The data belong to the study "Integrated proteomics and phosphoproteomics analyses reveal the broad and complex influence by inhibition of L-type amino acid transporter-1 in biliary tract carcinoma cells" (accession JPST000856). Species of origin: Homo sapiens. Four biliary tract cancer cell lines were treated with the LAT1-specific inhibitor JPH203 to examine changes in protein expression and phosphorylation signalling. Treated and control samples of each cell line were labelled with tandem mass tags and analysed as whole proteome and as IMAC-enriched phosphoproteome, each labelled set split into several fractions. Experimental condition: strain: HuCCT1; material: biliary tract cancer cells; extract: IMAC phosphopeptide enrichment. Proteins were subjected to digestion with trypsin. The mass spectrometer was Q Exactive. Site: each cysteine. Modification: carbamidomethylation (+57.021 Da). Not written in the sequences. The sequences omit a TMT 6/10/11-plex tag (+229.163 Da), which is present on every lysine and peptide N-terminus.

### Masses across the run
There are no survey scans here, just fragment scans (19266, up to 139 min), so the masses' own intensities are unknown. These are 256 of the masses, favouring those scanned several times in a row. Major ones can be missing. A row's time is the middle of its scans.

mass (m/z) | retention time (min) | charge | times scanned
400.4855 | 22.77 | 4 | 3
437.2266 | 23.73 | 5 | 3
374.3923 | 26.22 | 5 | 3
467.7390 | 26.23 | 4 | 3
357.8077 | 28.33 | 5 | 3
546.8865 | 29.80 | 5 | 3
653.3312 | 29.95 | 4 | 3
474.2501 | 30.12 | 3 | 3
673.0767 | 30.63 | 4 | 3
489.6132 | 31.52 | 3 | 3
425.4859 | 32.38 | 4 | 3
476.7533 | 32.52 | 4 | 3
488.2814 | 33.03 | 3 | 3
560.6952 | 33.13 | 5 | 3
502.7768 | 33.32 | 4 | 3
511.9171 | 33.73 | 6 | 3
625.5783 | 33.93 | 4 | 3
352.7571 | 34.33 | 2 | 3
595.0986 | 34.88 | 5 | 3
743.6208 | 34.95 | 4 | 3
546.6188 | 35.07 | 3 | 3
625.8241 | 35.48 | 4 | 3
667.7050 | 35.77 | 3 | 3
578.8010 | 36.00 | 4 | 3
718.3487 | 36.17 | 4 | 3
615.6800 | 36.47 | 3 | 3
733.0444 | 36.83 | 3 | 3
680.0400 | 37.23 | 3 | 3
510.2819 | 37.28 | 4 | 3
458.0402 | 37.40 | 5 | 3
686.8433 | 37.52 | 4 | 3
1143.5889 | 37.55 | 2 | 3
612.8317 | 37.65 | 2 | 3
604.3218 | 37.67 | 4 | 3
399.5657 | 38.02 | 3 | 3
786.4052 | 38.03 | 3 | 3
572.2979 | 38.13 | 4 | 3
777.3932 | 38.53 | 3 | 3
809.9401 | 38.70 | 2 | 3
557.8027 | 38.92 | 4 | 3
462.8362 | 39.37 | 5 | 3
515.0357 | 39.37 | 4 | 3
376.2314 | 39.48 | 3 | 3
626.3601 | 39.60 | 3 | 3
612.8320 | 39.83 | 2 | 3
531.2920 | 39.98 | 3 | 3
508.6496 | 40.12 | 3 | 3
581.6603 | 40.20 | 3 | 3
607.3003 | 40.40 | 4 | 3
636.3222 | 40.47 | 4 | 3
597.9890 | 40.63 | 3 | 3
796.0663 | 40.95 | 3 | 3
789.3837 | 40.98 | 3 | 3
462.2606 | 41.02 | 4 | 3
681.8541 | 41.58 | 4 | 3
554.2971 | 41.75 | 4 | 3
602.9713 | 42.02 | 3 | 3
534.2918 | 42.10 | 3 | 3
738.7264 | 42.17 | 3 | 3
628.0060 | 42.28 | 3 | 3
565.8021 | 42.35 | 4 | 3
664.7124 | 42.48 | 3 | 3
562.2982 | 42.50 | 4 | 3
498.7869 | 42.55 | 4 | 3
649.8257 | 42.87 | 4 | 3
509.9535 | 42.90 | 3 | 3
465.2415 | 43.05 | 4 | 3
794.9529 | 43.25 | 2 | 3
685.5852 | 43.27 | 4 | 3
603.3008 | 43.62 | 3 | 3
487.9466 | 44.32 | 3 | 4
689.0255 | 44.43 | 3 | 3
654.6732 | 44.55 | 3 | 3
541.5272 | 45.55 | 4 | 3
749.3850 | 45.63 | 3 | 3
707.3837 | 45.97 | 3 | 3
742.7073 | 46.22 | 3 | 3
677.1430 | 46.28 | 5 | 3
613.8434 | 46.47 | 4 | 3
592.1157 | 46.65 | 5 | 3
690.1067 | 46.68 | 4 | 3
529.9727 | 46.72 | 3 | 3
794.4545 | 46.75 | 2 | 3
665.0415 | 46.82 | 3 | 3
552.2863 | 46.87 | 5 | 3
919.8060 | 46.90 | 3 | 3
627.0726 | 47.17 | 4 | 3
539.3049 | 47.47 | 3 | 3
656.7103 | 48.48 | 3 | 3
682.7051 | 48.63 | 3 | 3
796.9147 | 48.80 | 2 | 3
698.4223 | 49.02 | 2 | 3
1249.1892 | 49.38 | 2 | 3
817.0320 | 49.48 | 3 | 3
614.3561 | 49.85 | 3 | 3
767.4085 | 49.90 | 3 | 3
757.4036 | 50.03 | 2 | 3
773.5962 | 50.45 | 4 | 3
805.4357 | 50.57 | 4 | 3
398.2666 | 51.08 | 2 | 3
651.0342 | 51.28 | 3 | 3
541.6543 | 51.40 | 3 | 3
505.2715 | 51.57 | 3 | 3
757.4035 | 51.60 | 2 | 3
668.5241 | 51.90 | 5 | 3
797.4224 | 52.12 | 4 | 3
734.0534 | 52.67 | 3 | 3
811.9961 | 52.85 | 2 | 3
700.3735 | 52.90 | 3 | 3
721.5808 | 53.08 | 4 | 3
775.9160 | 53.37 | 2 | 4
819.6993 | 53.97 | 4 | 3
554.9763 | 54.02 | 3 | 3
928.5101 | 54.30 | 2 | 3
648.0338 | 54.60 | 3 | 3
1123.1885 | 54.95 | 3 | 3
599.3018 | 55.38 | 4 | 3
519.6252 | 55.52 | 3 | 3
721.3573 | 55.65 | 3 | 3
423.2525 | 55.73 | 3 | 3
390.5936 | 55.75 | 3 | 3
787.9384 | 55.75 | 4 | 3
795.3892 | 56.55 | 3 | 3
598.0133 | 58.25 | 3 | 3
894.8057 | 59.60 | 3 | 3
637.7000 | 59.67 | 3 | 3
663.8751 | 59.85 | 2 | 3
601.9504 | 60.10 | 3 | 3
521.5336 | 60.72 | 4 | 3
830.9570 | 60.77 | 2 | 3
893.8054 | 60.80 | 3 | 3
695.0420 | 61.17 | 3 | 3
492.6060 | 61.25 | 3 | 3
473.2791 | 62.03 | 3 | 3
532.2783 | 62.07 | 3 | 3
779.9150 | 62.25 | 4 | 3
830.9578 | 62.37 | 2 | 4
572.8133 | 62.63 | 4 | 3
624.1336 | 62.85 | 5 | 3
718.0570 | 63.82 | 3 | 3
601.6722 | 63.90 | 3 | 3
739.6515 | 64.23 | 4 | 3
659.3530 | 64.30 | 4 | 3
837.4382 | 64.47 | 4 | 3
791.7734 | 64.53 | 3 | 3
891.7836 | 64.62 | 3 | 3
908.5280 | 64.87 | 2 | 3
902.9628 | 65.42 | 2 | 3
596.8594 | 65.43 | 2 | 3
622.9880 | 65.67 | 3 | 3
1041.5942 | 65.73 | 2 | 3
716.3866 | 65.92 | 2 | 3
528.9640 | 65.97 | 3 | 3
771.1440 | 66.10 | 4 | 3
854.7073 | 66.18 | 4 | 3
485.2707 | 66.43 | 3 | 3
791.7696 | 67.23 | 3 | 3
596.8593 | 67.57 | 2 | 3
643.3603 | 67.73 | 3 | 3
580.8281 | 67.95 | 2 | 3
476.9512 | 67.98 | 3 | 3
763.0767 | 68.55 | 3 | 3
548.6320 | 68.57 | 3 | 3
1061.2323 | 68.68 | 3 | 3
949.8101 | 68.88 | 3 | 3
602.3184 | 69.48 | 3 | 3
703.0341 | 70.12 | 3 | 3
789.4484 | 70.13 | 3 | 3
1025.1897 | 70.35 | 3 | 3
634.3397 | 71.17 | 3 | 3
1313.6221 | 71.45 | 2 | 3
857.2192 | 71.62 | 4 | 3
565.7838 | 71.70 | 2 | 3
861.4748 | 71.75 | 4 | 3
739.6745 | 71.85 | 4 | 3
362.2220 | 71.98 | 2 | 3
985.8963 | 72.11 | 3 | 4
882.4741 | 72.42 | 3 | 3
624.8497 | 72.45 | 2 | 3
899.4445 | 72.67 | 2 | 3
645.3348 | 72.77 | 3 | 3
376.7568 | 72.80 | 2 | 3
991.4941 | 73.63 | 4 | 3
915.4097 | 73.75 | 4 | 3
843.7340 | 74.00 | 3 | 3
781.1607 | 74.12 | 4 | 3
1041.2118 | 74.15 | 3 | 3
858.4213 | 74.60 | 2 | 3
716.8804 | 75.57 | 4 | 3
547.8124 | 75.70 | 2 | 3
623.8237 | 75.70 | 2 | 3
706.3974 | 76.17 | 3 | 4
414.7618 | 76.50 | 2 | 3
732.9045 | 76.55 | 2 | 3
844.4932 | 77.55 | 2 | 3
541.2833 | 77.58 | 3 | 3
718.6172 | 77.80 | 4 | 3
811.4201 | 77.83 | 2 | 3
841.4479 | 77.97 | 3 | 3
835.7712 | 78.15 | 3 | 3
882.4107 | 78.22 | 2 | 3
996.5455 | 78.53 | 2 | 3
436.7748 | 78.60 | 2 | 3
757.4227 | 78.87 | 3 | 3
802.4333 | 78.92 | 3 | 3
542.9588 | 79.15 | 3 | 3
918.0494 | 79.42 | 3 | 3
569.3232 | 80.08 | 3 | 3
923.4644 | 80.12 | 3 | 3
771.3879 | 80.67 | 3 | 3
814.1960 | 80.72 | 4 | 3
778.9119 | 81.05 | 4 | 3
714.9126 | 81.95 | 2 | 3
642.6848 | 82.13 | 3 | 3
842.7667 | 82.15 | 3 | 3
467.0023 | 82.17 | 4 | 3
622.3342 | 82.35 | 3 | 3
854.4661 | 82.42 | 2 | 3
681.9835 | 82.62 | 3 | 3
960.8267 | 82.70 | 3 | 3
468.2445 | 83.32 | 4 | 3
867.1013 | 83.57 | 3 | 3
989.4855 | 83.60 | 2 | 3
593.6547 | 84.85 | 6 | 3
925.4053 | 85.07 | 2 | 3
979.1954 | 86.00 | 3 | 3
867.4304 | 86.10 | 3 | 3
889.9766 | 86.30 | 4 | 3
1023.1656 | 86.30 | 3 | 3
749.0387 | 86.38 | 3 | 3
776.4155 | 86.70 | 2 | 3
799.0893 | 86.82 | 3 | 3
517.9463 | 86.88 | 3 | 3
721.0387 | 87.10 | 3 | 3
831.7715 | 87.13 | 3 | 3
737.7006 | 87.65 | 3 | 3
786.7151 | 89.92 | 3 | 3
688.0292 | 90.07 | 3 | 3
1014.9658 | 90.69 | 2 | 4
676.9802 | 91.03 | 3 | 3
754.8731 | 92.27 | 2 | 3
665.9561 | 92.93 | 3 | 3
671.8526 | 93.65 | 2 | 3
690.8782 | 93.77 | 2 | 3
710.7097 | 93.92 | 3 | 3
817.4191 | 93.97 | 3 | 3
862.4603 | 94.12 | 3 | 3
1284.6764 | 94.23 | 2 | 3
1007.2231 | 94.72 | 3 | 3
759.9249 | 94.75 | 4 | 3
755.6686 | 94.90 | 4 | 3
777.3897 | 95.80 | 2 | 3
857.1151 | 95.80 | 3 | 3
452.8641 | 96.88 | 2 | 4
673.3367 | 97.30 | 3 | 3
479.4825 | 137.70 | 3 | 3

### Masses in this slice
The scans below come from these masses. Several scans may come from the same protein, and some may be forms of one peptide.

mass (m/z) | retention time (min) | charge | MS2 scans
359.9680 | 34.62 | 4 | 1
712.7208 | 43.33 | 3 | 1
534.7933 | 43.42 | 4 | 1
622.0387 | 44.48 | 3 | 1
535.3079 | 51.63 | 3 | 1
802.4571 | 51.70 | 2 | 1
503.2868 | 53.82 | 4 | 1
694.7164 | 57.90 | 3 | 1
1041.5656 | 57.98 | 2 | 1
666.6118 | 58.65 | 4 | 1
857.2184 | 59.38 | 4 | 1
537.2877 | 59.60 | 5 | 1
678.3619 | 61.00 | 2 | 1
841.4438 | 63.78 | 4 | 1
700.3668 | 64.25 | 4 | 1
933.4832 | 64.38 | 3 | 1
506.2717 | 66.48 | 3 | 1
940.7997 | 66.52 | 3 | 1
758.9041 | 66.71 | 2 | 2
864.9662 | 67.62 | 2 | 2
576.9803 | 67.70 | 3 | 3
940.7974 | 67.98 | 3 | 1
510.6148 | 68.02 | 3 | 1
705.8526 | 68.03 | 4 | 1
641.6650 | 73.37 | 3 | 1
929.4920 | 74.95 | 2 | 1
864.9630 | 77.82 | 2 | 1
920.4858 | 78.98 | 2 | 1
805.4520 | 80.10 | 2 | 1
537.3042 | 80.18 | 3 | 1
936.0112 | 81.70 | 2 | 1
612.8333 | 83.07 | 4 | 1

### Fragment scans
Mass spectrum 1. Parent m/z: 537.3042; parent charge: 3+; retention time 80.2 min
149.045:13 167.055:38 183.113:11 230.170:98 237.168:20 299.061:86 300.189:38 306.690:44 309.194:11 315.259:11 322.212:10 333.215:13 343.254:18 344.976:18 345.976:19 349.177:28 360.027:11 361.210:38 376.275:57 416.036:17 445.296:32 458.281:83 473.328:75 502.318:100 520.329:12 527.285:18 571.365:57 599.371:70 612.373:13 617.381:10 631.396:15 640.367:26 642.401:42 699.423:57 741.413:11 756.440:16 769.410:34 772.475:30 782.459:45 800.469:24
Peak labels:
  376.275 y1 +K
  349.177 y4²⁺ +PGS(+79.97)
  343.254 b1 +L
  458.281 b2 +D
  571.365 b3 +L
  642.401 b4 +A
  699.423 b5 +G
  800.469 b6 +T
  445.296 y2-H3PO4
  502.318 y3-H3PO4
  599.371 y4-H3PO4
  300.189 y4-H3PO4²⁺
  782.459 b6-H2O
  315.259 a1
  772.475 a6
  230.170 tag ion
Top candidate: LDLAGTLPGS(+79.97)K (0.98)

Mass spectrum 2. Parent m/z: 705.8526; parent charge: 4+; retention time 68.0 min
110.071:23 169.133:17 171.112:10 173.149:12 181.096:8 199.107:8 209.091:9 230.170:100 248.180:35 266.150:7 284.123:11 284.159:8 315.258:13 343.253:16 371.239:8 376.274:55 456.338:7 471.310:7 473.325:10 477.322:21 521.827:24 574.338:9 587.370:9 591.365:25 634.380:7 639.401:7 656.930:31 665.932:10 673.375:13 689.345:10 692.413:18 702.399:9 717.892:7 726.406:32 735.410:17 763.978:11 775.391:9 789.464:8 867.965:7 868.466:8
Peak labels:
  376.274 y1 +K
  477.322 y2 +T
  591.365 y3 +N
  692.413 y4 +T
  789.464 y5 +P
  343.253 b1 +I
  456.338 b2 +L
  574.338 y3-NH3
  521.827 b5-H3PO4²⁺
  634.380 b7-H3PO4²⁺
  735.410 b9-H3PO4²⁺
  775.391 b9-H2O²⁺
  315.258 a1
  284.123 internal-DPA
  230.170 tag ion
Top candidate: ILCKS(+79.97)PQSDPADT(+79.97)PTNTK (0.75) / ILCKS(+79.97)PQS(+79.97)DPADTPTNTK (0.25)
Same sequence; the site is what is uncertain.

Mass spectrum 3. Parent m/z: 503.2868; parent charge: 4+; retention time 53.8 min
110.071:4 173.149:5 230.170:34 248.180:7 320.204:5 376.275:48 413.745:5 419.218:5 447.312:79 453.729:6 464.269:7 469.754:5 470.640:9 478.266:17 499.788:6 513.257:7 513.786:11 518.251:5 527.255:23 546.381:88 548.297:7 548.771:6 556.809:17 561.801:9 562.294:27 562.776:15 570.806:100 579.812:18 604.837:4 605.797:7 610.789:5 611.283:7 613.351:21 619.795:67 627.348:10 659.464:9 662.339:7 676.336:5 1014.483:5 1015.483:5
Peak labels:
  376.275 y1 +K
  447.312 y2 +A
  546.381 y3 +V
  659.464 y4 +I
  419.218 b5²⁺
  527.255 b7²⁺ +SE
  562.776 b8²⁺ +A
  619.795 b9²⁺ +N
  676.336 b10²⁺ +L
  413.745 b6-H3PO4²⁺
  453.729 b6-H2O²⁺
  478.266 b7-H3PO4²⁺
  518.251 b7-H2O²⁺
  513.786 b8-H3PO4²⁺
  570.806 b9-H3PO4²⁺
  610.789 b9-H2O²⁺
  611.283 b9-NH3²⁺
  627.348 b10-H3PO4²⁺
  230.170 tag ion
Top candidate: RRS(+79.97)GASEANLIVAK (0.98)

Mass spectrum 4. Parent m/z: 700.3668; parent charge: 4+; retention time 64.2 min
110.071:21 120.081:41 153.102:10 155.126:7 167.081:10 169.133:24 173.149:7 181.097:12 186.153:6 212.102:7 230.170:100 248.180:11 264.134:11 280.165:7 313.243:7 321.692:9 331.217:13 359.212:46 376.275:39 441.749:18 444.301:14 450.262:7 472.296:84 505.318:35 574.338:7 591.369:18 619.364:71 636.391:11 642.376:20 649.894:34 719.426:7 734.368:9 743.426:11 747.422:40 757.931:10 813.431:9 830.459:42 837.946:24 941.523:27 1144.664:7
Peak labels:
  376.275 y1 +K
  505.318 y2 +E
  642.376 y3 +H
  321.692 y3²⁺
  743.426 y4 +T
  941.523 y6 +PT
  649.894 y7²⁺ +K
  757.931 y9²⁺ +TD
  837.946 y10²⁺ +C
  359.212 b1 +E
  472.296 b2 +L
  619.364 b3 +F
  747.422 b4 +Q
  830.459 b5-H3PO4
  331.217 a1
  444.301 a2
  591.369 a3
  719.426 a4
  574.338 internal-TDK
  734.368 internal-CTDK
  110.071 immonium H
  120.081 immonium F
  230.170 tag ion
Top candidate: ELFQT(+79.97)PVCTDKPTTHEK (0.99)

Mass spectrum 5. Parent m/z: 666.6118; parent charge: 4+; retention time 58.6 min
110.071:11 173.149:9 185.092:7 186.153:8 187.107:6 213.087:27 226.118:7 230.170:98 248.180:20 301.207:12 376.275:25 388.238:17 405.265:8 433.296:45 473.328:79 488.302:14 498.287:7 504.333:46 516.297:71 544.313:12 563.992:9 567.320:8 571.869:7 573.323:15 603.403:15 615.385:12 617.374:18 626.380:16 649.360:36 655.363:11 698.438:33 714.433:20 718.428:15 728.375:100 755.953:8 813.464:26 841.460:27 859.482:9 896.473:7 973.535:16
Peak labels:
  376.275 y1 +K
  473.328 y2 +P
  698.438 y4 +PQ
  571.869 y6²⁺ +SK
  615.385 y7²⁺ +S
  714.433 y9²⁺ +PT
  301.207 b1 +A
  388.238 b2 +S
  516.297 b3 +Q
  728.375 b5 +PD
  841.460 b6 +L
  755.953 y10-H3PO4²⁺
  813.464 y11-H3PO4²⁺
  498.287 b3-H2O
  488.302 a3
  185.092 internal-PD-CO
  213.087 internal-PD
  226.118 internal-QP
  230.170 tag ion
Top candidate: ASQPDLVDT(+79.97)PTSSKPQPK (0.98)

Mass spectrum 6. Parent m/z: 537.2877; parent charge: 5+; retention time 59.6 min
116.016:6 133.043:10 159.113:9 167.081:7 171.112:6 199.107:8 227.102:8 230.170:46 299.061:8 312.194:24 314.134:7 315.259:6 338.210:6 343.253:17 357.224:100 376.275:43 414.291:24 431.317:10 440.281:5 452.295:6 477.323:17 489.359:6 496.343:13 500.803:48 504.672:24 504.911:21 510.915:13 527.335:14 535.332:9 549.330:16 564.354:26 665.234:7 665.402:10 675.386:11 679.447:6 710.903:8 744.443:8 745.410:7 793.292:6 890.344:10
Peak labels:
  376.275 y1 +K
  477.323 y2 +T
  564.354 y3 +S
  665.402 y4 +T
  343.253 b1 +I
  414.291 b2 +A
  744.443 y5-H2O
  500.803 b5-H3PO4²⁺
  549.330 b6-H3PO4²⁺
  710.903 b9-H3PO4²⁺
  315.259 a1
  314.134 internal-PES
  133.043 immonium C(cam)
  230.170 tag ion
Top candidate: IACKS(+79.97)PPPESVDTPTSTK (0.99)

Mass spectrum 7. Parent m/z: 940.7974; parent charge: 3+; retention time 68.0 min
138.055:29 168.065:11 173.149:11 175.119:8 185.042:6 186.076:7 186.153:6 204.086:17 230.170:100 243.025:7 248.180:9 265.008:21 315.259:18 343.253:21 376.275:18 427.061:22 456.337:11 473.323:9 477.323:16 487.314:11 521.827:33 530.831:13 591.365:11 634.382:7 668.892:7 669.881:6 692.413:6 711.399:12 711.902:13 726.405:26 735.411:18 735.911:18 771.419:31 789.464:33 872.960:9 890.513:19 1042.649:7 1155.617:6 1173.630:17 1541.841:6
Peak labels:
  376.275 y1 +K
  477.323 y2 +T
  591.365 y3 +N
  692.413 y4 +T
  789.464 y5 +P
  890.513 y6 +T
  1173.630 y9 +PAD
  343.253 b1 +I
  456.337 b2 +L
  487.314 b4²⁺ +CK
  1155.617 y9-H2O
  1042.649 b5-H3PO4
  521.827 b5-H3PO4²⁺
  634.382 b7-H3PO4²⁺
  315.259 a1
  230.170 tag ion
Top candidate: ILCKS(+79.97)PQS(+79.97)DPADTPTNTK (0.65) / ILCKS(+79.97)PQSDPADT(+79.97)PTNTK (0.35)
Same sequence; the site is what is uncertain.

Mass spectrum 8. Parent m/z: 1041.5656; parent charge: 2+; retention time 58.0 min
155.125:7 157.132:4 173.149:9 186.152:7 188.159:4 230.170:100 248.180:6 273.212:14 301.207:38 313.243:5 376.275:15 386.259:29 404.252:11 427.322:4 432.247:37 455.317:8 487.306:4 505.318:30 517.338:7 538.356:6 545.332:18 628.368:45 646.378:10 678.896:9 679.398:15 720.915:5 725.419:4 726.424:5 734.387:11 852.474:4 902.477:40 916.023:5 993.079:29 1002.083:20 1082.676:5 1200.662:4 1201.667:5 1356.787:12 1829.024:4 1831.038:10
Peak labels:
  376.275 y1 +K
  505.318 y2 +E
  734.387 y5 +GGD
  902.477 y7 +PA
  1356.787 y9 +PK
  678.896 y9²⁺
  301.207 b1 +A
  432.247 b2 +M
  545.332 b3 +L
  487.306 y2-H2O
  628.368 b4-H3PO4
  725.419 b5-H3PO4
  1082.676 b6-H3PO4
  273.212 a1
  404.252 a2
  517.338 a3
  427.322 internal-PK-CO
  455.317 internal-PK
  230.170 tag ion
Top candidate: AMLT(+79.97)PKPAGGDEK (0.99)

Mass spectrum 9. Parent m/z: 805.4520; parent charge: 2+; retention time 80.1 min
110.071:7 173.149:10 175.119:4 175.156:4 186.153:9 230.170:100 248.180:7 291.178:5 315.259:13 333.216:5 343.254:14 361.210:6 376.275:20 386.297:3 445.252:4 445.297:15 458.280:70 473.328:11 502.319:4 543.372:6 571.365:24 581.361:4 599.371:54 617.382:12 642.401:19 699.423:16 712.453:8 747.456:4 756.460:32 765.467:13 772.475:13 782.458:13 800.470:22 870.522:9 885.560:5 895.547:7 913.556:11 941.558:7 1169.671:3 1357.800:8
The same neutral mass as scan 1, at another charge and at about the same time. Shared peaks include scan 1's b1, b2, b3, b4, b5, b6 and y1.
Peak labels:
  376.275 y1 +K
  343.254 b1 +L
  458.280 b2 +D
  571.365 b3 +L
  642.401 b4 +A
  699.423 b5 +G
  800.470 b6 +T
  913.556 b7 +L
  445.297 y2-H3PO4
  502.319 y3-H3PO4
  599.371 y4-H3PO4
  712.453 y5-H3PO4
  870.522 y7-H3PO4
  941.558 y8-H3PO4
  1169.671 y10-H3PO4
  782.458 b6-H2O
  895.547 b7-H2O
  315.259 a1
  543.372 a3
  772.475 a6
  885.560 a7
  756.460 p-H3PO4²⁺
  230.170 tag ion
Top candidate: LDLAGTLPGS(+79.97)K (0.99)

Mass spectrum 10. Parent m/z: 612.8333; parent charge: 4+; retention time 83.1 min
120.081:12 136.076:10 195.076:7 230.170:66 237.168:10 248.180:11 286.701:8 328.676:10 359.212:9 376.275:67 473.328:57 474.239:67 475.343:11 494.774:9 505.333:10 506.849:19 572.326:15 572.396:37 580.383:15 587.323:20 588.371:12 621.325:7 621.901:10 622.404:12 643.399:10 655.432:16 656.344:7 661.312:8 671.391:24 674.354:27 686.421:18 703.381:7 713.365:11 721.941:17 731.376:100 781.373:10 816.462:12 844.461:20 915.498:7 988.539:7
Peak labels:
  376.275 y1 +K
  475.343 y2 +V
  572.396 y3 +P
  286.701 y3²⁺
  359.212 b1 +E
  474.239 b2 +D
  587.323 b3 +L
  674.354 b4 +S
  731.376 b5 +G
  844.461 b6 +I
  915.498 b7 +A
  655.432 y4-H3PO4
  506.849 y5-H3PO4²⁺
  580.383 y6-H3PO4²⁺
  656.344 b4-H2O
  713.365 b5-H2O
  703.381 a5
  816.462 a6
  505.333 internal-FK
  120.081 immonium F
  230.170 tag ion
Top candidate: EDLSGIAEM(+15.99)FKT(+79.97)PVK (0.99)

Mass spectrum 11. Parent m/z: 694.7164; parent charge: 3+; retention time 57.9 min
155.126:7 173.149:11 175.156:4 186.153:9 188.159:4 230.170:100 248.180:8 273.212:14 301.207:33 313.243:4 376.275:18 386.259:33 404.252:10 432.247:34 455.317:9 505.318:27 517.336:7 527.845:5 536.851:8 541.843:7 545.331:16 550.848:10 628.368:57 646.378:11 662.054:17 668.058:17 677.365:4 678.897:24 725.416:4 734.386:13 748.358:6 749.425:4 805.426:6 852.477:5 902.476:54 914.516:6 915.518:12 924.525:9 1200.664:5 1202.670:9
The same neutral mass as scan 8, at another charge and at about the same time. Recurring here: that scan's b1, b2, b3, y1, y2, y5, y7 and y9²⁺.
Peak labels:
  376.275 y1 +K
  505.318 y2 +E
  677.365 y4 +GD
  734.386 y5 +G
  805.426 y6 +A
  902.476 y7 +P
  678.897 y9²⁺ +PK
  301.207 b1 +A
  432.247 b2 +M
  545.331 b3 +L
  628.368 b4-H3PO4
  725.416 b5-H3PO4
  541.843 b6-H3PO4²⁺
  273.212 a1
  404.252 a2
  517.336 a3
  662.054 p-H3PO4³⁺
  455.317 internal-PK
  230.170 tag ion
Top candidate: AMLT(+79.97)PKPAGGDEK (0.99)

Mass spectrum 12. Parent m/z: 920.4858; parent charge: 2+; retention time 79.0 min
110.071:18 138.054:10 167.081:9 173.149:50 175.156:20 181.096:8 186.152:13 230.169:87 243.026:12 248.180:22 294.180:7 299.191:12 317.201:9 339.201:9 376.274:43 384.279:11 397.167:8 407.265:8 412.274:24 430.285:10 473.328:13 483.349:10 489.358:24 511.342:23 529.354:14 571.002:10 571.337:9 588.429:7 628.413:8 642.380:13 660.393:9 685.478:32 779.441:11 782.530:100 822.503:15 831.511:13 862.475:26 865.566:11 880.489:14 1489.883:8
Peak labels:
  376.274 y1 +K
  489.358 y2 +L
  588.429 y3 +V
  685.478 y4 +P
  782.530 y5 +P
  397.167 b1 +S(+79.97)
  865.566 y6-H3PO4
  412.274 b2-H3PO4
  511.342 b3-H3PO4
  642.380 b4-H3PO4
  779.441 b5-H3PO4
  294.180 internal-PPV
  407.265 internal-PPVL
  110.071 immonium H
  230.169 tag ion
Top candidate: S(+79.97)LVMHT(+79.97)PPVLK (0.99)

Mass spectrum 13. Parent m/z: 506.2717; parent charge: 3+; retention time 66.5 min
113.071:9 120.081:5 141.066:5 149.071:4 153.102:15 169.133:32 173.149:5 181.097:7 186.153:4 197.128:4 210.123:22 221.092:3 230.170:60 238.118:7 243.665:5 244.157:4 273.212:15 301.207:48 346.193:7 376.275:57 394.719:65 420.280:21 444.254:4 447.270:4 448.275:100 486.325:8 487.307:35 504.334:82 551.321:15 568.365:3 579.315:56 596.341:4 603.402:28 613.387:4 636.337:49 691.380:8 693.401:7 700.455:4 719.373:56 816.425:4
Peak labels:
  376.275 y1 +K
  504.334 y2 +Q
  603.402 y3 +V
  700.455 y4 +P
  301.207 b1 +A
  448.275 b2 +F
  579.315 b3 +M
  636.337 b4 +G
  486.325 y2-H2O
  487.307 y2-NH3
  244.157 y2-NH3²⁺
  719.373 b5-H3PO4
  816.425 b6-H3PO4
  273.212 a1
  420.280 a2
  551.321 a3
  169.133 internal-PV-CO
  197.128 internal-PV
  120.081 immonium F
  230.170 tag ion
Top candidate: AFMGT(+79.97)PVQK (0.99)

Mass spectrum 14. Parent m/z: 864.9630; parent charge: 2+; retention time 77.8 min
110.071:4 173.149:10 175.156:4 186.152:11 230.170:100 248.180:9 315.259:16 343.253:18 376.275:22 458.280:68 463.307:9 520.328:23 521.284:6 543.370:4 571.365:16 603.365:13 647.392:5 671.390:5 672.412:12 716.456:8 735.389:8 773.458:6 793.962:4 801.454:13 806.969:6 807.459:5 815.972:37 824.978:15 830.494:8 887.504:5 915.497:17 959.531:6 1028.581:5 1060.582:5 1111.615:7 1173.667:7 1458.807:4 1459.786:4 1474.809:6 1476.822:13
Peak labels:
  376.275 y1 +K
  463.307 y2 +S
  520.328 y3 +G
  343.253 b1 +L
  458.280 b2 +D
  571.365 b3 +L
  672.412 b4 +T
  801.454 b5 +E
  915.497 b6 +N
  1028.581 b7 +L
  603.365 y4-H3PO4
  716.456 y5-H3PO4
  830.494 y6-H3PO4
  959.531 y7-H3PO4
  1060.582 y8-H3PO4
  1173.667 y9-H3PO4
  1111.615 b8-H3PO4
  315.259 a1
  543.370 a3
  773.458 a5
  887.504 a6
  815.972 p-H3PO4²⁺
  230.170 tag ion
Top candidate: LDLTENLT(+79.97)GSK (0.99)

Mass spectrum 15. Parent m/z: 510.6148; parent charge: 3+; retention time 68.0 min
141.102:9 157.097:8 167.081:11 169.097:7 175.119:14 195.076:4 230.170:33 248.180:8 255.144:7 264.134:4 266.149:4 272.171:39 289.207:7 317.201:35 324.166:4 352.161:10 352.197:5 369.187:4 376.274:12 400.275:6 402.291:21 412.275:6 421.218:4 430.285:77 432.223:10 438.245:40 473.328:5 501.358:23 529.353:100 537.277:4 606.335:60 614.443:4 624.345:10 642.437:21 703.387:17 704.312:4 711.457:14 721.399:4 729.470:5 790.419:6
Peak labels:
  175.119 y1 +R
  272.171 y2 +P
  704.312 y6
  317.201 b1 +S
  430.285 b2 +L
  529.353 b3 +V
  642.437 b4 +I
  729.470 b5 +S
  255.144 y2-NH3
  438.245 y4-H3PO4
  606.335 y6-H3PO4
  703.387 y7-H3PO4
  352.197 y7-H3PO4²⁺
  790.419 y8-H3PO4
  412.275 b2-H2O
  711.457 b5-H2O
  289.207 a1
  402.291 a2
  501.358 a3
  614.443 a4
  141.102 internal-PA-CO
  169.097 internal-PA
  266.149 internal-PPA
  230.170 tag ion
Top candidate: SLVISPPAPS(+79.97)PR (0.99)

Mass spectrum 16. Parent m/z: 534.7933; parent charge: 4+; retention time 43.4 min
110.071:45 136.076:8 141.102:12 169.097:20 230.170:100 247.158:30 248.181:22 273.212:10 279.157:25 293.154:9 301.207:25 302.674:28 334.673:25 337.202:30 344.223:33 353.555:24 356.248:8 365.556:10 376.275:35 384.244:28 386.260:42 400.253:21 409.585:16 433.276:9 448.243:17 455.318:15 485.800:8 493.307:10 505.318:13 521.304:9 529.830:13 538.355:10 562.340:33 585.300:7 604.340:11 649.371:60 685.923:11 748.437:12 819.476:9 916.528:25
Peak labels:
  376.275 y1 +K
  505.318 y2 +E
  562.340 y3 +G
  649.371 y4 +S
  748.437 y5 +V
  819.476 y6 +A
  916.528 y7 +P
  685.923 y9²⁺ +PK
  301.207 b1 +A
  448.243 b2 +M(+15.99)
  585.300 b3 +H
  293.154 b3²⁺
  384.244 b2-CH4SO
  521.304 b3-CH4SO
  334.673 b4-H3PO4²⁺
  273.212 a1
  110.071 immonium H
  230.170 tag ion
Top candidate: AM(+15.99)HT(+79.97)PKPAVSGEK (0.99)

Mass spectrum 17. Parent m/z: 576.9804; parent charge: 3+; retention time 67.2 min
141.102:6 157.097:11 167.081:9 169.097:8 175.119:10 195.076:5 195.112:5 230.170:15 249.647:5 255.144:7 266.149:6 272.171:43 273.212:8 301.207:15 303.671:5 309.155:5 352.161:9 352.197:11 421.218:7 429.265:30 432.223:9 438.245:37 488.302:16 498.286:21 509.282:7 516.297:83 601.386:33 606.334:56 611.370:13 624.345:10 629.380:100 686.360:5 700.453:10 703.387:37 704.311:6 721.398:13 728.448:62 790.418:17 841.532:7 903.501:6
Against scan 15, this peptide measures about 199.10 Da heavier. Shared peaks include that scan's y1, y2 and y6. Shifted by that mass: that scan's b1 to 516.297 (b3 here), b2 to 629.380 (b4 here), b3 to 728.448 (b5 here), b4 to 841.532 (b6 here).
Peak labels:
  175.119 y1 +R
  272.171 y2 +P
  704.311 y6
  301.207 b1 +A
  429.265 b2 +Q
  516.297 b3 +S
  629.380 b4 +L
  728.448 b5 +V
  841.532 b6 +I
  255.144 y2-NH3
  438.245 y4-H3PO4
  509.282 y5-H3PO4
  606.334 y6-H3PO4
  303.671 y6-H3PO4²⁺
  703.387 y7-H3PO4
  352.197 y7-H3PO4²⁺
  790.418 y8-H3PO4
  903.501 y9-H3PO4
  498.286 b3-H2O
  611.370 b4-H2O
  273.212 a1
  488.302 a3
  601.386 a4
  700.453 a5
  141.102 internal-PA-CO
  169.097 internal-PA
  195.112 internal-PP
  266.149 internal-PPA
  230.170 tag ion
Top candidate: AQSLVISPPAPS(+79.97)PR (0.99)

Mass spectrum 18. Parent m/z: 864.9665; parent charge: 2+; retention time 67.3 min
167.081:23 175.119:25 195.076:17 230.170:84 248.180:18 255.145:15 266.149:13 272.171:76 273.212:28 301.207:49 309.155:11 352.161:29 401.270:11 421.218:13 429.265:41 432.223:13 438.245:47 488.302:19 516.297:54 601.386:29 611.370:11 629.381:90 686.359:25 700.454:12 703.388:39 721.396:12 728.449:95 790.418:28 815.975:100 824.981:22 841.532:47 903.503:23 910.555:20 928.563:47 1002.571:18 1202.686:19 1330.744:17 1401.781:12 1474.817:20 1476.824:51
The same neutral mass as scan 17, in a different charge state and at about the same time. Recurring here: that scan's b1, b2, b3, b4, b5, b6, y1 and y2.
Peak labels:
  175.119 y1 +R
  272.171 y2 +P
  301.207 b1 +A
  429.265 b2 +Q
  516.297 b3 +S
  629.381 b4 +L
  728.449 b5 +V
  841.532 b6 +I
  928.563 b7 +S
  255.145 y2-NH3
  438.245 y4-H3PO4
  703.388 y7-H3PO4
  790.418 y8-H3PO4
  903.503 y9-H3PO4
  1002.571 y10-H3PO4
  1202.686 y12-H3PO4
  1330.744 y13-H3PO4
  611.370 b4-H2O
  910.555 b7-H2O
  273.212 a1
  401.270 a2
  488.302 a3
  601.386 a4
  700.454 a5
  815.975 p-H3PO4²⁺
  266.149 internal-PPA
  230.170 tag ion
Top candidate: AQSLVISPPAPS(+79.97)PR (0.98)

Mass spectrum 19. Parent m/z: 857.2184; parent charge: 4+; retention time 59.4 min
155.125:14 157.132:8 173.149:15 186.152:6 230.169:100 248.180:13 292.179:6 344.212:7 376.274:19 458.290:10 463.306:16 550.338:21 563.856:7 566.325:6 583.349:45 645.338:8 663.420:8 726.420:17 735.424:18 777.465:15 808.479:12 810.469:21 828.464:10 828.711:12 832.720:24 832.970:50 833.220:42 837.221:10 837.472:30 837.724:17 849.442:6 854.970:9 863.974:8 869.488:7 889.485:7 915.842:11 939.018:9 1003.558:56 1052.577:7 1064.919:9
Peak labels:
  376.274 y1 +K
  463.306 y2 +S
  550.338 y3 +S
  663.420 y4 +L
  777.465 y5 +N
  1003.558 y7 +PE
  810.469 y11²⁺
  939.018 y14²⁺ +AAD
  915.842 y20³⁺
  344.212 b1 +N
  889.485 y6-NH3
  583.349 b3-H3PO4
  292.179 b3-H3PO4²⁺
  726.420 b9-H3PO4²⁺
  854.970 b12-H3PO4²⁺
  832.720 p-H3PO4⁴⁺
  869.488 internal-PAKVED
  230.169 tag ion
  832.970 p-H3PO4⁴⁺+i
  833.220 p-H3PO4⁴⁺+2i
Top candidate: NRT(+79.97)PAKVEDAADSATKPENLSSK (0.85)

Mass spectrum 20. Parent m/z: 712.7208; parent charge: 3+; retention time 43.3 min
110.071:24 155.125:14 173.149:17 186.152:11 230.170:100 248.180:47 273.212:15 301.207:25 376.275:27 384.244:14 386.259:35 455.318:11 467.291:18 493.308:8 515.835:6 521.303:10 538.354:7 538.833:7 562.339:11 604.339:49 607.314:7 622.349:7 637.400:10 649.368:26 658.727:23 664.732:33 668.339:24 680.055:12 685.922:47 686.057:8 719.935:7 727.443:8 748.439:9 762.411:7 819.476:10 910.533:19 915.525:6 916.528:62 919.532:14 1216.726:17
Same neutral mass as scan 16, at another charge and at about the same time. Shared peaks include scan 16's b1, y1, y3, y4, y5, y6, y7 and y9²⁺.
Peak labels:
  376.275 y1 +K
  562.339 y3 +GE
  649.368 y4 +S
  748.439 y5 +V
  819.476 y6 +A
  916.528 y7 +P
  637.400 y8²⁺ +K
  685.922 y9²⁺ +P
  301.207 b1 +A
  727.443 y10-H3PO4²⁺
  384.244 b2-CH4SO
  521.303 b3-CH4SO
  668.339 b4-H3PO4
  273.212 a1
  680.055 p-H3PO4³⁺
  110.071 immonium H
  230.170 tag ion
Top candidate: AM(+15.99)HT(+79.97)PKPAVSGEK (0.99)

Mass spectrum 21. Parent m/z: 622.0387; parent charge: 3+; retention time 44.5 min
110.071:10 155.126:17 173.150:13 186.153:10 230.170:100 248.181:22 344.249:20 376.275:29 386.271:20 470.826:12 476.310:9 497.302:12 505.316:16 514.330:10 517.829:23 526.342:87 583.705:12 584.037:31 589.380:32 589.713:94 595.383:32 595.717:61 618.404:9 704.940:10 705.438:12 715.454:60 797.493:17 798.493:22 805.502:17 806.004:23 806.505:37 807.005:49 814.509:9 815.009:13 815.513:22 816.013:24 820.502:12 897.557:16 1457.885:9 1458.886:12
Peak labels:
  376.275 y1 +K
  505.316 y2 +E
  618.404 y3 +L
  715.454 y4 +P
  386.271 b1 +R
  514.330 b2 +Q
  798.493 y5-H3PO4
  497.302 b2-NH3
  476.310 b4-NH3²⁺
  526.342 b5-H3PO4²⁺
  589.380 p-H3PO4³⁺
  230.170 tag ion
Top candidate: RQPKT(+79.97)PLEK (0.99)

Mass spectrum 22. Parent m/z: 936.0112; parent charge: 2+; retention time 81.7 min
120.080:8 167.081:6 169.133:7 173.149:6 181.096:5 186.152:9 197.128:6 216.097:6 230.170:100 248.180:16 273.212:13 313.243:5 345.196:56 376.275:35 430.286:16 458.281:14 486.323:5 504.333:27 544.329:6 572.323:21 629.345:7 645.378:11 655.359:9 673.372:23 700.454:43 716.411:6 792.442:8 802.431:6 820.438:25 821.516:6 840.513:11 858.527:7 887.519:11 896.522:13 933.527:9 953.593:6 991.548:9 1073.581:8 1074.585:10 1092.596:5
Peak labels:
  376.275 y1 +K
  504.333 y2 +Q
  700.454 y4 +PV
  345.196 b1 +D
  458.281 b2 +I
  572.323 b3 +N
  673.372 b4 +T
  820.438 b5 +F
  933.527 b6 +L
  486.323 y2-H2O
  840.513 y6-H3PO4
  953.593 y7-H3PO4
  655.359 b4-H2O
  802.431 b5-H2O
  1073.581 b8-H3PO4
  430.286 a2
  544.329 a3
  645.378 a4
  792.442 a5
  169.133 internal-PV-CO
  197.128 internal-PV
  216.097 internal-NT
  120.080 immonium F
  230.170 tag ion
  1074.585 b8-H3PO4+i
Top candidate: DINTFLGT(+79.97)PVQK (0.99)

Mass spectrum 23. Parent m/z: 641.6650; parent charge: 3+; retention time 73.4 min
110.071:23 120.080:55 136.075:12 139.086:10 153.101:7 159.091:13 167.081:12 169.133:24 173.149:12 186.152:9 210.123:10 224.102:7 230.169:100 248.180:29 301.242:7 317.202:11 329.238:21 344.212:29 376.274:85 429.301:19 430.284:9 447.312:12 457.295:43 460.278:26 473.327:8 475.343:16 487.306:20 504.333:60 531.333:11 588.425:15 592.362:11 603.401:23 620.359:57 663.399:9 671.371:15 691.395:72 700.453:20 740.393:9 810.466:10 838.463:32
Relative to scan 13, the neutral mass is about 406.18 Da heavier. The peaks in common include that scan's y1, y2, y3 and y4.
Peak labels:
  376.274 y1 +K
  504.333 y2 +Q
  603.401 y3 +V
  700.453 y4 +P
  344.212 b1 +N
  457.295 b2 +I
  620.359 b3 +Y
  691.395 b4 +A
  838.463 b5 +F
  487.306 y2-NH3
  429.301 a2
  592.362 a3
  663.399 a4
  810.466 a5
  120.080 immonium F
  136.075 immonium Y
  230.169 tag ion
Top candidate: NIYAFM(+15.99)GT(+79.97)PVQK (0.99)

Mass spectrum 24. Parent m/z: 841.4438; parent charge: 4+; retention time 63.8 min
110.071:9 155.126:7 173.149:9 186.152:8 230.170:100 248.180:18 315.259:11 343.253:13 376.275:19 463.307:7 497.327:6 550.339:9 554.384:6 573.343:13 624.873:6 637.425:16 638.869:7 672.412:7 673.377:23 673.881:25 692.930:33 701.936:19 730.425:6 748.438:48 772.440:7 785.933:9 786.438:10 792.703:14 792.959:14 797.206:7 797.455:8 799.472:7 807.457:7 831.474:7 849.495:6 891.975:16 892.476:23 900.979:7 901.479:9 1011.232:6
Peak labels:
  376.275 y1 +K
  463.307 y2 +S
  550.339 y3 +S
  748.438 y5 +PT
  343.253 b1 +I
  573.343 b3 +TE
  672.412 b4 +V
  638.869 b7²⁺ +SCK
  730.425 y5-H2O
  831.474 y6-H3PO4
  692.930 y9-H3PO4²⁺
  673.377 b8-H3PO4²⁺
  785.933 b10-H3PO4²⁺
  891.975 b12-H3PO4²⁺
  315.259 a1
  554.384 internal-PVK
  230.170 tag ion
  673.881 b8-H3PO4²⁺+i
  786.438 b10-H3PO4²⁺+i
  892.476 b12-H3PO4²⁺+i
Top candidate: ITEVSCKS(+79.97)PQPDPVKT(+79.97)PTSSK (0.95)

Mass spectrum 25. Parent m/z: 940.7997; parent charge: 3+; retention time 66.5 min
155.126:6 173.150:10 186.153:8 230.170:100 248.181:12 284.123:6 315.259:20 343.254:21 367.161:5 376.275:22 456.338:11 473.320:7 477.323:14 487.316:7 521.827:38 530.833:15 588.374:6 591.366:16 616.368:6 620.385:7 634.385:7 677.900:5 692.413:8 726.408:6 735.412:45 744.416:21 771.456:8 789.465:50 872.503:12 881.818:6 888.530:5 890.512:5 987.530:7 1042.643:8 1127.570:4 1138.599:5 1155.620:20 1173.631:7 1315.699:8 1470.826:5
Peak labels:
  376.275 y1 +K
  477.323 y2 +T
  591.366 y3 +N
  692.413 y4 +T
  789.465 y5 +P
  343.254 b1 +I
  456.338 b2 +L
  616.368 b3 +C
  487.316 b4²⁺ +K
  771.456 y5-H2O
  872.503 y6-H3PO4
  987.530 y7-H3PO4
  1155.620 y9-H3PO4
  1042.643 b5-H3PO4
  521.827 b5-H3PO4²⁺
  634.385 b7-H3PO4²⁺
  677.900 b8-H3PO4²⁺
  735.412 b9-H3PO4²⁺
  315.259 a1
  588.374 a3
  284.123 internal-DPA
  230.170 tag ion
Top candidate: ILCKS(+79.97)PQSDPADT(+79.97)PTNTK (0.95)

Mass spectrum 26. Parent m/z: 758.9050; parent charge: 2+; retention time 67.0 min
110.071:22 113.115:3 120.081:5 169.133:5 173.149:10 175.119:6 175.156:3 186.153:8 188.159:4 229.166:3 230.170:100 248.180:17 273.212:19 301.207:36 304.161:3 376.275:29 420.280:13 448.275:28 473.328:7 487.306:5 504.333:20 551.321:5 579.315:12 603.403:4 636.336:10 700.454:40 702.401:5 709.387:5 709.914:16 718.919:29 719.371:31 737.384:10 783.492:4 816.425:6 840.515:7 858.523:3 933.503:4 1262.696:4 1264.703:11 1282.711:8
The same neutral mass as scan 13, at another charge and at about the same time. The peaks in common include scan 13's b1, b2, b3, b4, y1, y2, y3 and y4.
Peak labels:
  376.275 y1 +K
  504.333 y2 +Q
  603.403 y3 +V
  700.454 y4 +P
  301.207 b1 +A
  448.275 b2 +F
  579.315 b3 +M
  636.336 b4 +G
  487.306 y2-NH3
  783.492 y5-H3PO4
  840.515 y6-H3PO4
  719.371 b5-H3PO4
  816.425 b6-H3PO4
  273.212 a1
  420.280 a2
  551.321 a3
  709.914 p-H3PO4²⁺
  120.081 immonium F
  230.170 tag ion
Top candidate: AFMGT(+79.97)PVQK (0.99)

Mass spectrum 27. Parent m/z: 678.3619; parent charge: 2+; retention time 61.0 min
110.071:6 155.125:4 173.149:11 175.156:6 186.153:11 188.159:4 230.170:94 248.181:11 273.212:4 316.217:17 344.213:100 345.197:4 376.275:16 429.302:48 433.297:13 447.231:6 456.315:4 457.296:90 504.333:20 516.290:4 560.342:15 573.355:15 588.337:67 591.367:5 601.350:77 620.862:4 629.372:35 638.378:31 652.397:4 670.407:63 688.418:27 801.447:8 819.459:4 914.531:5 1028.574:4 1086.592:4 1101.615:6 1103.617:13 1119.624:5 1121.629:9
Peak labels:
  376.275 y1 +K
  433.297 y2 +G
  504.333 y3 +A
  344.213 b1 +N
  457.296 b2 +L
  588.337 b3 +M
  573.355 y4-H3PO4
  670.407 y5-H3PO4
  801.447 y6-H3PO4
  914.531 y7-H3PO4
  316.217 a1
  429.302 a2
  560.342 a3
  629.372 p-H3PO4²⁺
  230.170 tag ion
Top candidate: NLMPS(+79.97)AGK (0.99)

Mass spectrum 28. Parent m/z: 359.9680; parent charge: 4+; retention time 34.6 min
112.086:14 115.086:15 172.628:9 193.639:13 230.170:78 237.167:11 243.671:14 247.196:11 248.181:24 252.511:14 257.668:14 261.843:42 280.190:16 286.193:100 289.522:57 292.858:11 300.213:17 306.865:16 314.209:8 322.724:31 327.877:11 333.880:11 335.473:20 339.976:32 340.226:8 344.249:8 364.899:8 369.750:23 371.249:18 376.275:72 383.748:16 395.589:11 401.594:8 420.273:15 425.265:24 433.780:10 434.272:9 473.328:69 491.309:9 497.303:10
Peak labels:
  376.275 y1 +K
  473.328 y2 +P
  237.167 y2²⁺
  193.639 b1²⁺ +R
  257.668 b2²⁺ +Q
  314.209 b3²⁺ +L
  261.843 b4³⁺ +R
  497.303 b2-NH3
  383.748 b4-NH3²⁺
  433.780 b5-H3PO4²⁺
  335.473 p-H3PO4⁴⁺
  112.086 immonium R-NH3
  230.170 tag ion
Top candidate: RQLRT(+79.97)PK (0.99)

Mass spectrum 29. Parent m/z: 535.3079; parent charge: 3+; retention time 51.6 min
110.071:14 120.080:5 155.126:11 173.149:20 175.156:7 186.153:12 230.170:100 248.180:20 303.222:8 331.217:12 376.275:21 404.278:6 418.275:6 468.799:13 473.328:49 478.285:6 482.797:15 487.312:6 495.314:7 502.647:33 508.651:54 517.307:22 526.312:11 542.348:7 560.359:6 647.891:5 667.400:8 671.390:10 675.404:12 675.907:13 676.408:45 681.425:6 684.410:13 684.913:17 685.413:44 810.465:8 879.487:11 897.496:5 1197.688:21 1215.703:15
Peak labels:
  376.275 y1 +K
  473.328 y2 +P
  331.217 b1 +T
  478.285 b2 +F
  418.275 b3²⁺ +K
  482.797 b4²⁺ +E
  542.348 y3-H3PO4
  671.390 y4-H3PO4
  517.307 b5-H3PO4²⁺
  303.222 a1
  502.647 p-H3PO4³⁺
  120.080 immonium F
  230.170 tag ion
Top candidate: TFKES(+79.97)PK (0.99)

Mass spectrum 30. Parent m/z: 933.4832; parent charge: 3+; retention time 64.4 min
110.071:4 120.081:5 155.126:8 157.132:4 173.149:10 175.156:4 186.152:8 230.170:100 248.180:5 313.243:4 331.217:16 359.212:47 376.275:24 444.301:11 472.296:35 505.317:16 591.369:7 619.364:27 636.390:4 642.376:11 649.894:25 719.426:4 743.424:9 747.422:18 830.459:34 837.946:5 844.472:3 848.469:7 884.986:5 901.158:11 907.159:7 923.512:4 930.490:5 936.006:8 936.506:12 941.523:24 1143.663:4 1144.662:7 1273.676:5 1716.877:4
The same neutral mass as scan 4, at another charge and at about the same time. Shared peaks include that scan's b4, y1, y2, y3, y4, y6, y7²⁺ and y10²⁺.
Peak labels:
  376.275 y1 +K
  505.317 y2 +E
  642.376 y3 +H
  743.424 y4 +T
  844.472 y5 +T
  941.523 y6 +P
  649.894 y7²⁺ +K
  837.946 y10²⁺ +CTD
  936.006 y12²⁺ +PV
  359.212 b1 +E
  472.296 b2 +L
  619.364 b3 +F
  747.422 b4 +Q
  923.512 y6-H2O
  830.459 b5-H3PO4
  331.217 a1
  444.301 a2
  591.369 a3
  719.426 a4
  930.490 internal-PVCTDK
  110.071 immonium H
  120.081 immonium F
  230.170 tag ion
  936.506 y12²⁺+i
Top candidate: ELFQT(+79.97)PVCTDKPTTHEK (0.98)

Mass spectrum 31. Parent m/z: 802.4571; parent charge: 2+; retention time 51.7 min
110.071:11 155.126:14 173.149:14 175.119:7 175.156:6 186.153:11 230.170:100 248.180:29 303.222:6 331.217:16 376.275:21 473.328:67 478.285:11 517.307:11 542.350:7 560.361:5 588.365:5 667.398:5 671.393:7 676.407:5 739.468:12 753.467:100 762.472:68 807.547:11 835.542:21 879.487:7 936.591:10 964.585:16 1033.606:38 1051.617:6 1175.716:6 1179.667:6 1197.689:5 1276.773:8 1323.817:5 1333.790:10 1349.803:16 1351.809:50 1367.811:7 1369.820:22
The same neutral mass as scan 29, in a different charge state and at about the same time. Shared peaks include scan 29's b1, b2, y1 and y2.
Peak labels:
  376.275 y1 +K
  473.328 y2 +P
  331.217 b1 +T
  478.285 b2 +F
  835.542 b3 +K
  964.585 b4 +E
  542.350 y3-H3PO4
  671.393 y4-H3PO4
  1175.716 y6-H3PO4
  588.365 y6-H3PO4²⁺
  1033.606 b5-H3PO4
  517.307 b5-H3PO4²⁺
  303.222 a1
  807.547 a3
  936.591 a4
  753.467 p-H3PO4²⁺
  230.170 tag ion
Top candidate: TFKES(+79.97)PK (0.99)

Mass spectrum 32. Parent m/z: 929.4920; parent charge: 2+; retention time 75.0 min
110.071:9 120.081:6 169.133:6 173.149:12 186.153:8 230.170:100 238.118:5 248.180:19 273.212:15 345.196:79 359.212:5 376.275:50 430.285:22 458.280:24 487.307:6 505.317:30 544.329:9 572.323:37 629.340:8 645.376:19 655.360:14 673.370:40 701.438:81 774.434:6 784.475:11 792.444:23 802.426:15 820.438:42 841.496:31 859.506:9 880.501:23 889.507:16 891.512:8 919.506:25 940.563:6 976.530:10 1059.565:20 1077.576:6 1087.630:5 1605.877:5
Peak labels:
  376.275 y1 +K
  505.317 y2 +E
  701.438 y4 +PV
  345.196 b1 +D
  458.280 b2 +I
  572.323 b3 +N
  673.370 b4 +T
  820.438 b5 +F
  919.506 b6 +V
  976.530 b7 +G
  487.307 y2-H2O
  784.475 y5-H3PO4
  841.496 y6-H3PO4
  940.563 y7-H3PO4
  1087.630 y8-H3PO4
  655.360 b4-H2O
  802.426 b5-H2O
  1059.565 b8-H3PO4
  430.285 a2
  544.329 a3
  645.376 a4
  792.444 a5
  891.512 a6
  880.501 p-H3PO4²⁺
  120.081 immonium F
  230.170 tag ion
Top candidate: DINTFVGT(+79.97)PVEK (0.99)

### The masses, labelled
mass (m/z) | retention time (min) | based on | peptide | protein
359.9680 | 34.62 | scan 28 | RQLRT(+79.97)PK | MKI67
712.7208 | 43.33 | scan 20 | AM(+15.99)HT(+79.97)PKPAVSGEK | MKI67
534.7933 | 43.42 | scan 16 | AM(+15.99)HT(+79.97)PKPAVSGEK | MKI67
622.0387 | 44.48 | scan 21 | RQPKT(+79.97)PLEK | MKI67
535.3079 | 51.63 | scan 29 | TFKES(+79.97)PK | MKI67
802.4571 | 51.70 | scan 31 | TFKES(+79.97)PK | MKI67
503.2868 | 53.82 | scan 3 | RRS(+79.97)GASEANLIVAK | MKI67
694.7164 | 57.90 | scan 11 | AMLT(+79.97)PKPAGGDEK | MKI67
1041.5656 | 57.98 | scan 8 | AMLT(+79.97)PKPAGGDEK | MKI67
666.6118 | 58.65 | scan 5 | ASQPDLVDT(+79.97)PTSSKPQPK | MKI67
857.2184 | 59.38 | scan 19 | NRT(+79.97)PAKVEDAADSATKPENLSSK | MKI67
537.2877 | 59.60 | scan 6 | IACKS(+79.97)PPPESVDTPTSTK | MKI67
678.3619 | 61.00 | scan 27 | NLMPS(+79.97)AGK | MKI67
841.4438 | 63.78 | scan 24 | ITEVSCKS(+79.97)PQPDPVKT(+79.97)PTSSK | MKI67
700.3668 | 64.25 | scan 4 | ELFQT(+79.97)PVCTDKPTTHEK | MKI67
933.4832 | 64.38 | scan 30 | ELFQT(+79.97)PVCTDKPTTHEK | MKI67
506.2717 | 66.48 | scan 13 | AFMGT(+79.97)PVQK | MKI67
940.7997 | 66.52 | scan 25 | ILCKS(+79.97)PQSDPADT(+79.97)PTNTK | MKI67
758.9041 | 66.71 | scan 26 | AFMGT(+79.97)PVQK | MKI67
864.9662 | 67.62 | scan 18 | AQSLVISPPAPS(+79.97)PR | MKI67
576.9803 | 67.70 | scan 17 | AQSLVISPPAPS(+79.97)PR | MKI67
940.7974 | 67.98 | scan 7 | ILCKS(+79.97)PQS(+79.97)DPADTPTNTK (site uncertain) | MKI67
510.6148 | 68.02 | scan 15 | SLVISPPAPS(+79.97)PR | MKI67
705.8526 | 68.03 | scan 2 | ILCKS(+79.97)PQSDPADT(+79.97)PTNTK (site uncertain) | MKI67
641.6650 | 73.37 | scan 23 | NIYAFM(+15.99)GT(+79.97)PVQK | MKI67
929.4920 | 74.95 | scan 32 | DINTFVGT(+79.97)PVEK | MKI67
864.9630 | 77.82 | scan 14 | LDLTENLT(+79.97)GSK | MKI67
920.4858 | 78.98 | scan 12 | S(+79.97)LVMHT(+79.97)PPVLK | MKI67
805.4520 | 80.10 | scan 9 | LDLAGTLPGS(+79.97)K | MKI67
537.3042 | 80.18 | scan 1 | LDLAGTLPGS(+79.97)K | MKI67
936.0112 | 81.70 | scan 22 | DINTFLGT(+79.97)PVQK | MKI67
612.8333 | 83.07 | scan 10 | EDLSGIAEM(+15.99)FKT(+79.97)PVK | MKI67

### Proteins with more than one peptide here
- Scans 1, 2, 3, 4, 5, 6, 7, 8, 9, 10, 11, 12, 13, 14, 15, 16, 17, 18, 19, 20, 21, 22, 23, 24, 25, 26, 27, 28, 29, 30, 31 and 32: 23 peptides of Proliferation marker protein Ki-67 (MKI67, P46013). These scans cover residues 399-421, 538-548, 573-586, 646-659, 750-764, 1067-1073, 1127-1144, 1173-1185, 1189-1208, 1287-1294, 1320-1330, 1389-1397, 1472-1488, 1537-1561, 1695-1701, 1739-1756, 1794-1805, 1857-1874, 1916-1927 and 1976-1996 of its 3256 residues.